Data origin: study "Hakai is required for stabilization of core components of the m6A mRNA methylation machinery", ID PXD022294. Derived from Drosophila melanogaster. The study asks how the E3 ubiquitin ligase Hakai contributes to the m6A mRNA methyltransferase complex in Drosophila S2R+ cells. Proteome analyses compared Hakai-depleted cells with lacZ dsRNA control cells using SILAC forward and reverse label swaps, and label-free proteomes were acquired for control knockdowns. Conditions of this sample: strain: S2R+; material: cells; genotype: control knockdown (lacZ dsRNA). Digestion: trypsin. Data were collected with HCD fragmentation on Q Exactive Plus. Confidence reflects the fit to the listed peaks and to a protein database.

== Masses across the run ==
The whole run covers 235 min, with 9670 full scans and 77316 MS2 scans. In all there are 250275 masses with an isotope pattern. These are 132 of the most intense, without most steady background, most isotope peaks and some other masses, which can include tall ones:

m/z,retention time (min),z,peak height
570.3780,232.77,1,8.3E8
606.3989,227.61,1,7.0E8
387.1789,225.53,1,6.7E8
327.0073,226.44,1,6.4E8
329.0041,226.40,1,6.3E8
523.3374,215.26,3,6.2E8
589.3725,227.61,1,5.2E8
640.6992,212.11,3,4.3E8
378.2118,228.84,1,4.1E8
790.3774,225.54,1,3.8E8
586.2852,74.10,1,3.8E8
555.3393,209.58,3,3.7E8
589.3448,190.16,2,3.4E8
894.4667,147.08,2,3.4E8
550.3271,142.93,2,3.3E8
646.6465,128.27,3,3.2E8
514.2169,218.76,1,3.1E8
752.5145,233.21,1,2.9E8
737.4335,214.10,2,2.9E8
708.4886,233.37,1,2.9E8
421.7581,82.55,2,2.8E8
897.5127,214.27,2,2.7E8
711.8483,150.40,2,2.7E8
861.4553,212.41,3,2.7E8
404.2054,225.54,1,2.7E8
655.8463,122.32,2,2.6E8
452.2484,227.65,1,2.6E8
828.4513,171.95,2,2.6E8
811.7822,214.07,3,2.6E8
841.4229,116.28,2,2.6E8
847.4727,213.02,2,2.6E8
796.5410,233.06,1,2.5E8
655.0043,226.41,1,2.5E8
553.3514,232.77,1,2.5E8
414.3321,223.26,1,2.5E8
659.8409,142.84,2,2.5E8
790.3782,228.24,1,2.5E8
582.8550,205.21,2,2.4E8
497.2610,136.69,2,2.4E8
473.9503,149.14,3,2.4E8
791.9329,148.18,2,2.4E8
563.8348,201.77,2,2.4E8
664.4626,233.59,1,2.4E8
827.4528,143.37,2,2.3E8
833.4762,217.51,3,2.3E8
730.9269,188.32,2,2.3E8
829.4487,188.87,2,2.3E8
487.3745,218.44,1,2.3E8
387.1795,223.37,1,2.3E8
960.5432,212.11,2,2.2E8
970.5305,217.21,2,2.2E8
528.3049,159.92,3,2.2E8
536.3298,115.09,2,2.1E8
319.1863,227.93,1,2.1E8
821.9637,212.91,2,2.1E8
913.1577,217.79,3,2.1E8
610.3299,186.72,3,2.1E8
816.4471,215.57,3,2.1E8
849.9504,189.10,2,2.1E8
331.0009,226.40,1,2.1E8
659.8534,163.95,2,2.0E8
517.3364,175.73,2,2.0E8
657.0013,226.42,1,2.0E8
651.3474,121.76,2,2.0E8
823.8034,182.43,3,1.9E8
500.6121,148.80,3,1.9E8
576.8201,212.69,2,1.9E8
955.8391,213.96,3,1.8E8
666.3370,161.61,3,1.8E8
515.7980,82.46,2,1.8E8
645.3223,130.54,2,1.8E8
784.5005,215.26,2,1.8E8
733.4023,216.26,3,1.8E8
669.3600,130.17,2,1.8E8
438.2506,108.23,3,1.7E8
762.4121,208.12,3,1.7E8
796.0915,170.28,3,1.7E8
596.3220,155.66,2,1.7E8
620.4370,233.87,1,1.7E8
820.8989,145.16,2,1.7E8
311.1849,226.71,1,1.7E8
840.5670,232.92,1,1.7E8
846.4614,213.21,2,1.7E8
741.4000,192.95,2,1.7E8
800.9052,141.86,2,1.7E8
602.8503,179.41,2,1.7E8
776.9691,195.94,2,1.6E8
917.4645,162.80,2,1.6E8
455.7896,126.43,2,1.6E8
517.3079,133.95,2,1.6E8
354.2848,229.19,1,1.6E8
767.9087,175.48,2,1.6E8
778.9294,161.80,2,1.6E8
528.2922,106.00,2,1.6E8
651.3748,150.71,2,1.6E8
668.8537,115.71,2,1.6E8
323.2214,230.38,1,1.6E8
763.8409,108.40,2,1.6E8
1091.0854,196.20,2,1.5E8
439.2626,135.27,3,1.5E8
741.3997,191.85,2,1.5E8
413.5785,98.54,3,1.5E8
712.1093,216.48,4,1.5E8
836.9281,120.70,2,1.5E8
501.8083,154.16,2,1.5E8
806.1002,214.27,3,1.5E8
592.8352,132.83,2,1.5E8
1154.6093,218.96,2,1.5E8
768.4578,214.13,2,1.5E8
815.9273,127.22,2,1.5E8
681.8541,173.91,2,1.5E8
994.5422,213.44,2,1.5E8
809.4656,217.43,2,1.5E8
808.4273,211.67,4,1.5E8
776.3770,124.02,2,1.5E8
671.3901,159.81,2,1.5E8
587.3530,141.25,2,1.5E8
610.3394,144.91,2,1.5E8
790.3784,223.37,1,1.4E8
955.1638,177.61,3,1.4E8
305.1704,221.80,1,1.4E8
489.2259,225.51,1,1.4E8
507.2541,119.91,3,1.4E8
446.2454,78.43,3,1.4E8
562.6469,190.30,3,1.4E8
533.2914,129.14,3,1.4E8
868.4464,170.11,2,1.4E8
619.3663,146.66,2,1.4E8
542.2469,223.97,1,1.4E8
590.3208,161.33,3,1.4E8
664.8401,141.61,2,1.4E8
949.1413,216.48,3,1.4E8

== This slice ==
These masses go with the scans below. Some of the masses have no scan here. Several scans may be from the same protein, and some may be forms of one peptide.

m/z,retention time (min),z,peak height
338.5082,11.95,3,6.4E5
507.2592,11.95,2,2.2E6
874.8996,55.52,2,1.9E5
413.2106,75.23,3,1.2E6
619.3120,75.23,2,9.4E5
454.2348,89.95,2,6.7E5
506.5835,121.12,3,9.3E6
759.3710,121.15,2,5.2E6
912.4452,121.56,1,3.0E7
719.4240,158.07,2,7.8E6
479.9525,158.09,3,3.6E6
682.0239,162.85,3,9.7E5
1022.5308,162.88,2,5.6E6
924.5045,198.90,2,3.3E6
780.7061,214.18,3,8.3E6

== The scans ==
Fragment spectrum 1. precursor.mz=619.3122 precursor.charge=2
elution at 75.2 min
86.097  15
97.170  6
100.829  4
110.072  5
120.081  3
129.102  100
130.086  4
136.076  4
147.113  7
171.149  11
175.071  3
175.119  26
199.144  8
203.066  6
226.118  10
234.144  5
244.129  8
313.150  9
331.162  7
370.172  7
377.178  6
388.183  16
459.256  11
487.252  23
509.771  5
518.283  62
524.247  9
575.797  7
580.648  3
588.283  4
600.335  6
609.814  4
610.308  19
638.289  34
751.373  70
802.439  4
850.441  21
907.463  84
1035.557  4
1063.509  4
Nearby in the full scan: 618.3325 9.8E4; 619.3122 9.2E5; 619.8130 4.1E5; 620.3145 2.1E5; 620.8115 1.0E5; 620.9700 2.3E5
Candidates:
- SDKGVINFSDR | 99%
Protein: Not1, isoform C (Not1, A8DY81)
Explained peaks:
- y1, 175.119
- y3, 377.178
- y4, 524.247
- y5, 638.289
- y6, 751.373
- y7, 850.441
- y8, 907.463
- y9, 1035.557
- y9²⁺, 518.283
- y10²⁺, 575.797
- b2, 203.066
- b3, 331.162
- b4, 388.183
- b5, 487.252
- b5²⁺, 244.129
- b6, 600.335
- b10, 1063.509
- y9-NH3²⁺, 509.771
- b3-H2O, 313.150
- b4-H2O, 370.172
- a2, 175.071
- a5, 459.256
- parent-H2O²⁺, 610.308
- immonium L/I, 86.097
- immonium F, 120.081

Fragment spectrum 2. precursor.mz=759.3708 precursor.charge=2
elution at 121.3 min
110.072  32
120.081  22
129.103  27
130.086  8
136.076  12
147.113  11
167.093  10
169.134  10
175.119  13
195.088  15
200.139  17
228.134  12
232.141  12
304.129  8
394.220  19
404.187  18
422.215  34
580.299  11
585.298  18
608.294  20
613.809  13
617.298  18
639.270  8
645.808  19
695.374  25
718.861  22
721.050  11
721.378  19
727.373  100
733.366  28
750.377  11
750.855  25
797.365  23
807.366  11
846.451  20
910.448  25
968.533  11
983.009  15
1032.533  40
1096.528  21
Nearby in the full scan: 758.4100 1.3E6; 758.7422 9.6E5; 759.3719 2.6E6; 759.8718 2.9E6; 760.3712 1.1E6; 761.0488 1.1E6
Candidates:
- NLGHWLGM[+15.9949]M[+15.9949]TLGR | 99%
Protein: Not1, isoform C (Not1, A8DY81)
Explained peaks:
- y1, 175.119
- y2, 232.141
- y7, 797.365
- y8, 910.448
- y9, 1096.528
- y10²⁺, 617.298
- y11²⁺, 645.808
- b2, 228.134
- b4, 422.215
- b5, 608.294
- b6, 721.378
- y7-CH4SO, 733.366
- y8-CH4SO, 846.451
- y9-CH4SO, 1032.533
- y10-CH4SO²⁺, 585.298
- y11-CH4SO²⁺, 613.809
- a2, 200.139
- a4, 394.220
- a5, 580.299
- parent-CH4SO²⁺, 727.373
- parent-NH3²⁺, 750.855
- immonium H, 110.072

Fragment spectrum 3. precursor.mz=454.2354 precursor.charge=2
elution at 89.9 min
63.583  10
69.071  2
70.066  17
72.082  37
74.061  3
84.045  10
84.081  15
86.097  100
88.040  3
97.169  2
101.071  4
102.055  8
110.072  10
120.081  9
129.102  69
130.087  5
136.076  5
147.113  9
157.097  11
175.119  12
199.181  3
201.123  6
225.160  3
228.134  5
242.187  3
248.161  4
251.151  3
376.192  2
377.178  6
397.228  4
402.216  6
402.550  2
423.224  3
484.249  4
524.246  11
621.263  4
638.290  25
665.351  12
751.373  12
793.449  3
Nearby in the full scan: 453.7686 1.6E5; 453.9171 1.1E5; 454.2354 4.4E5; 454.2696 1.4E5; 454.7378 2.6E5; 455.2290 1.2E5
Compared with scan 1, the neutral mass is about 330.15 Da lighter. Recurring here: that scan's y1, y3, y4, y5 and y6. Moved by the same mass: scan 1's b5 to 157.097 (b2 here).
Candidates:
- GVINFSDR | 98%
Protein: Not1, isoform C (Not1, A8DY81)
Explained peaks:
- y1, 175.119
- y3, 377.178
- y4, 524.246
- y5, 638.290
- y6, 751.373
- y6²⁺, 376.192
- b2, 157.097
- y5-NH3, 621.263
- a2, 129.102
- a3, 242.187
- int. IN, 228.134
- immonium V, 72.082
- immonium L/I, 86.097
- immonium D, 88.040
- immonium F, 120.081

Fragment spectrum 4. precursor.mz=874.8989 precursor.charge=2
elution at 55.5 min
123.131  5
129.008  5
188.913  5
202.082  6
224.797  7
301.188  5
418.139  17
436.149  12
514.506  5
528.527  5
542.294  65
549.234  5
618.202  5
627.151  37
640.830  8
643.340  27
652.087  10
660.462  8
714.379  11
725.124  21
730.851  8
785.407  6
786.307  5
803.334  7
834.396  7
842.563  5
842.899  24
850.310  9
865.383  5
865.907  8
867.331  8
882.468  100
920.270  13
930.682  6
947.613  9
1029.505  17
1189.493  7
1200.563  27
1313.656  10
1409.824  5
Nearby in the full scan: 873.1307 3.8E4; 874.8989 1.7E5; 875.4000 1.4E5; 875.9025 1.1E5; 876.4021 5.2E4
Candidates:
- NSSM[+15.9949]LGNM[+15.9949]PAATPGSGPK | 99%
Protein: Not1, isoform C (Not1, A8DY81)
Explained peaks:
- y3, 301.188
- y6, 542.294
- y7, 643.340
- y8, 714.379
- y9, 785.407
- y10, 882.468
- y11, 1029.505
- y13, 1200.563
- y14, 1313.656
- y15²⁺, 730.851
- b2, 202.082
- b4, 436.149
- b5, 549.234
- b8, 867.331
- b4-H2O, 418.139
- b8-CH4SO, 803.334
- b8-NH3, 850.310
- b12-H2O, 1189.493
- parent-CH4SO²⁺, 842.899

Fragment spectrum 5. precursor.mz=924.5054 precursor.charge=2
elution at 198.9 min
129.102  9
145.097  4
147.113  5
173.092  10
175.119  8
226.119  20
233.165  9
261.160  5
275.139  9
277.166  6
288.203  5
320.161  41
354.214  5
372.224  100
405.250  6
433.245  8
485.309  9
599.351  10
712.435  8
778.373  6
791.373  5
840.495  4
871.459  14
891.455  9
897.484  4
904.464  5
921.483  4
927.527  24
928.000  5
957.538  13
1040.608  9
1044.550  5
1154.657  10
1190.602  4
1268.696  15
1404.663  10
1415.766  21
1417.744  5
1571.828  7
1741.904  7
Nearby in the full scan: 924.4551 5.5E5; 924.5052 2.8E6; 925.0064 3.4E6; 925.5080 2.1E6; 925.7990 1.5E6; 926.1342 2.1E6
Candidates:
- TAFIFNNLSQLNIPQK | 99%
Protein: Not1, isoform C (Not1, A8DY81)
Explained peaks:
- y1, 147.113
- y3, 372.224
- y4, 485.309
- y5, 599.351
- y6, 712.435
- y7, 840.495
- y8, 927.527
- y9, 1040.608
- y10, 1154.657
- y11, 1268.696
- y12, 1415.766
- b2, 173.092
- b3, 320.161
- b4, 433.245
- b8, 921.483
- y1-H2O, 129.102
- y3-H2O, 354.214
- b7-NH3, 791.373
- b8-NH3, 904.464
- a2, 145.097
- a4, 405.250
- int. PQ, 226.119
- int. FI-CO, 233.165
- int. FI, 261.160

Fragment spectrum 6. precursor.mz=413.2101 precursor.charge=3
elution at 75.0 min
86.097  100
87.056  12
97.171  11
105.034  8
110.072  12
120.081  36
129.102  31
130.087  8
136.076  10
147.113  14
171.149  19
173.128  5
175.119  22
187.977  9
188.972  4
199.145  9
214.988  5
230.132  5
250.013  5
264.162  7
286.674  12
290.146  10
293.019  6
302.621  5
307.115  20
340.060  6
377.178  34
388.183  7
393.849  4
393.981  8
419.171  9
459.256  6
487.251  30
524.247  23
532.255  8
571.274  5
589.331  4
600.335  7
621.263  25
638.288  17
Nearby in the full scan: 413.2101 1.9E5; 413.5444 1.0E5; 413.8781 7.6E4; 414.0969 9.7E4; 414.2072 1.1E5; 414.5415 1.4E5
Same neutral mass as scan 1, in a different charge state and at about the same time. The peaks in common include scan 1's b4, b5, b6, y1, y3, y4 and y5.
Candidates:
- SDKGVINFSDR | 99%
Protein: Not1, isoform C (Not1, A8DY81)
Explained peaks:
- y1, 175.119
- y2, 290.146
- y3, 377.178
- y4, 524.247
- y5, 638.288
- b4, 388.183
- b5, 487.251
- b6, 600.335
- b10²⁺, 532.255
- y5-NH3, 621.263
- a5, 459.256
- immonium L/I, 86.097
- immonium N, 87.056
- immonium F, 120.081

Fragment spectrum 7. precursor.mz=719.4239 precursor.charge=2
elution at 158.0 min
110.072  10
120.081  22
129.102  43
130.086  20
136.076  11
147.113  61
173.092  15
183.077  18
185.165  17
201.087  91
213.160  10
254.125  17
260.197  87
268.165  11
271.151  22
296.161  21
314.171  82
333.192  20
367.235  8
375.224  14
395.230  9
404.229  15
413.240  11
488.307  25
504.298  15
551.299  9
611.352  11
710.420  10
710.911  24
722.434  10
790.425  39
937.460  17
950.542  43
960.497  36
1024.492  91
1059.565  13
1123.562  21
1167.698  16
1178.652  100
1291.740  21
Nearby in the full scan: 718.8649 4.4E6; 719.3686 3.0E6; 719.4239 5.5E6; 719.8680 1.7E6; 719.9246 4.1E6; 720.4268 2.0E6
Candidates:
- NRPILQLDLDLK | 99%
Protein: Not1, isoform C (Not1, A8DY81)
Explained peaks:
- y1, 147.113
- y2, 260.197
- y3, 375.224
- y4, 488.307
- y10, 1167.698
- b2, 271.151
- b6, 722.434
- b8, 950.542
- b10, 1178.652
- b11, 1291.740
- y1-H2O, 129.102
- y1-NH3, 130.086
- b2-NH3, 254.125
- parent-H2O²⁺, 710.420
- parent-NH3²⁺, 710.911
Apparently also in the isolation window: EALVSM[+15.9949]APAFAWK, charge 2, m/z 718.87; its peaks: b2 201.087, b3 314.171, y2 333.192, y3 404.229, b4 413.240, y4 551.299, y7 790.425, y8 937.460, y9 1024.492, y10 1123.562

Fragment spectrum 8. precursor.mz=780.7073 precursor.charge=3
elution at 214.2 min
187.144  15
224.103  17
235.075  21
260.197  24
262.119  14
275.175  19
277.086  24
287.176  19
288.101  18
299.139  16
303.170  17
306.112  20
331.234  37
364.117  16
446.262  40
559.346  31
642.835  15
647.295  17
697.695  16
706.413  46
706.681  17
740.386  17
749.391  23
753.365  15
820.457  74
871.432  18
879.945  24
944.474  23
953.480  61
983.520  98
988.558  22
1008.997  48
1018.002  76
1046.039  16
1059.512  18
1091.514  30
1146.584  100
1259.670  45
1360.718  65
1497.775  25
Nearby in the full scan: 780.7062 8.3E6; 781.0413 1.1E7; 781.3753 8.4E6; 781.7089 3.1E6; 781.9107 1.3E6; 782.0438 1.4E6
Candidates:
- ASM[+15.9949]EFNFHTLYYNFLDALK | 99%
Protein: Not1, isoform C (Not1, A8DY81)
Explained peaks:
- y2, 260.197
- y3, 331.234
- y4, 446.262
- y5, 559.346
- y6, 706.413
- y7, 820.457
- y8, 983.520
- y9, 1146.584
- y10, 1259.670
- y11, 1360.718
- y12, 1497.775
- y12²⁺, 749.391
- y14²⁺, 879.945
- y15²⁺, 953.480
- y16²⁺, 1018.002
- y17²⁺, 1091.514
- b3, 306.112
- y12-H2O²⁺, 740.386
- y14-NH3²⁺, 871.432
- y15-H2O²⁺, 944.474
- y16-H2O²⁺, 1008.997
- b3-H2O, 288.101
- int. SM[+15.9949], 235.075
- int. FN, 262.119
- int. M[+15.9949]E, 277.086
- int. SM[+15.9949]E, 364.117

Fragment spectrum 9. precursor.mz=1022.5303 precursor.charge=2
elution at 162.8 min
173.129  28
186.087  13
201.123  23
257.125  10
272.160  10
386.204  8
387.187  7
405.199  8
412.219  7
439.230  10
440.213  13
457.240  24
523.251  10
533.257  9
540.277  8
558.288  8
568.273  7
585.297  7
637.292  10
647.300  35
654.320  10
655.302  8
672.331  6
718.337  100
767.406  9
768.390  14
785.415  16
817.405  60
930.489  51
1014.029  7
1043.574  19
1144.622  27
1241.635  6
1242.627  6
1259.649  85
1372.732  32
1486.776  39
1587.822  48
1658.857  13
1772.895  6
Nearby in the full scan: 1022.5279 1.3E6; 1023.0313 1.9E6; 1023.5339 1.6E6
Candidates:
- SIANATNIDTLLVANQEEK | 99%
Protein: Not1, isoform C (Not1, A8DY81)
Explained peaks:
- y3, 405.199
- y4, 533.257
- y5, 647.300
- y6, 718.337
- y7, 817.405
- y8, 930.489
- y9, 1043.574
- y10, 1144.622
- y11, 1259.649
- y12, 1372.732
- y13, 1486.776
- y14, 1587.822
- y15, 1658.857
- y16, 1772.895
- b2, 201.123
- b3, 272.160
- b4, 386.204
- b5, 457.240
- b6, 558.288
- b7, 672.331
- b8, 785.415
- y3-H2O, 387.187
- y11-H2O, 1241.635
- y11-NH3, 1242.627
- b5-H2O, 439.230
- b5-NH3, 440.213
- b6-H2O, 540.277
- b7-H2O, 654.320
- b7-NH3, 655.302
- b8-H2O, 767.406
- b8-NH3, 768.390
- a2, 173.129
- int. AN, 186.087
- int. ANA, 257.125

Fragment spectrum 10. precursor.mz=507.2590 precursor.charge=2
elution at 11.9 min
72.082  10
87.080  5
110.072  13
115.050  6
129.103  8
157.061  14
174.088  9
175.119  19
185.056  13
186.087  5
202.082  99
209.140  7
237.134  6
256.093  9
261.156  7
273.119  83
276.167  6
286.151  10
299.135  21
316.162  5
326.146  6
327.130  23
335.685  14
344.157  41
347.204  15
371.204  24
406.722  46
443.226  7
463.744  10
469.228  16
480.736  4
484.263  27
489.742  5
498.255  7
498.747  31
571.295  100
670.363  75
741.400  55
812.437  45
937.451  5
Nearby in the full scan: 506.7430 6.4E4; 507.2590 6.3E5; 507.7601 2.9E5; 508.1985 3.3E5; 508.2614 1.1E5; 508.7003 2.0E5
Candidates:
- SNAAVSHATR | 99%
Protein: Not1, isoform C (Not1, A8DY81)
Explained peaks:
- y1, 175.119
- y2, 276.167
- y3, 347.204
- y4, 484.263
- y5, 571.295
- y5²⁺, 286.151
- y6, 670.363
- y6²⁺, 335.685
- y7, 741.400
- y7²⁺, 371.204
- y8, 812.437
- y8²⁺, 406.722
- y9²⁺, 463.744
- b2, 202.082
- b3, 273.119
- b4, 344.157
- b5, 443.226
- b2-NH3, 185.056
- b3-NH3, 256.093
- b4-H2O, 326.146
- b4-NH3, 327.130
- a2, 174.088
- a4, 316.162
- parent-H2O²⁺, 498.255
- parent-NH3²⁺, 498.747
- int. NA, 186.087
- immonium V, 72.082
- immonium H, 110.072

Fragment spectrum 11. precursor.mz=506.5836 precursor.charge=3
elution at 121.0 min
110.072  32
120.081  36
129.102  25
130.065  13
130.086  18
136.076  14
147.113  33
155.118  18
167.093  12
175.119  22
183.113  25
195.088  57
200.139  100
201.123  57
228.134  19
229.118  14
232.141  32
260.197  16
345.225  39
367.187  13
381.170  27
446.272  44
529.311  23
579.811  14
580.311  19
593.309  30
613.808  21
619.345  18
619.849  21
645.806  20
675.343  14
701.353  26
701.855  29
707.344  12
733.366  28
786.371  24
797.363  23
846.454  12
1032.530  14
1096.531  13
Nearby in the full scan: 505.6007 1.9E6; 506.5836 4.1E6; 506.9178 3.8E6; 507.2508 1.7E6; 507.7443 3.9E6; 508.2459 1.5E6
The same neutral mass as scan 2, in a different charge state and at about the same time. The peaks in common include that scan's b2, y1, y2, y7, y9 and y11²⁺.
Candidates:
- NLGHWLGM[+15.9949]M[+15.9949]TLGR | 99%
Protein: Not1, isoform C (Not1, A8DY81)
Explained peaks:
- y1, 175.119
- y2, 232.141
- y3, 345.225
- y4, 446.272
- y5, 593.309
- y7, 797.363
- y9, 1096.531
- y11²⁺, 645.806
- b2, 228.134
- y5-CH4SO, 529.311
- y7-CH4SO, 733.366
- y8-CH4SO, 846.454
- y9-CH4SO, 1032.530
- y11-CH4SO²⁺, 613.808
- a2, 200.139
- int. GHW, 381.170
- immonium H, 110.072

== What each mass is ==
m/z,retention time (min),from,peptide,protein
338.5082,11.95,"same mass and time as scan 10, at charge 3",SNAAVSHATR,Not1
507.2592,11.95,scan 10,SNAAVSHATR,Not1
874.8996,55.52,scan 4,NSSM[+15.9949]LGNM[+15.9949]PAATPGSGPK,Not1
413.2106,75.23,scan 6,SDKGVINFSDR,Not1
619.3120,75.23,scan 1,SDKGVINFSDR,Not1
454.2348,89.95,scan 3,GVINFSDR,Not1
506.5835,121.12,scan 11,NLGHWLGM[+15.9949]M[+15.9949]TLGR,Not1
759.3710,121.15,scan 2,NLGHWLGM[+15.9949]M[+15.9949]TLGR,Not1
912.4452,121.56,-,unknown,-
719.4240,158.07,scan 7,NRPILQLDLDLK,Not1
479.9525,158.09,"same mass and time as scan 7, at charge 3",NRPILQLDLDLK,Not1
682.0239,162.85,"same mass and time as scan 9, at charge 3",SIANATNIDTLLVANQEEK,Not1
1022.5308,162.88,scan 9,SIANATNIDTLLVANQEEK,Not1
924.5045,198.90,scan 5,TAFIFNNLSQLNIPQK,Not1
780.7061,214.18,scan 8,ASM[+15.9949]EFNFHTLYYNFLDALK,Not1

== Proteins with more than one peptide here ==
- Scans 1, 2, 3, 4, 5, 6, 7, 8, 9, 10 and 11: 9 peptides of Not1, isoform C (Not1, A8DY81). These scans cover residues 1098-1125, 1128-1146, 1158-1173, 1198-1216, 1238-1248 and 1253-1277 of its 2505 residues.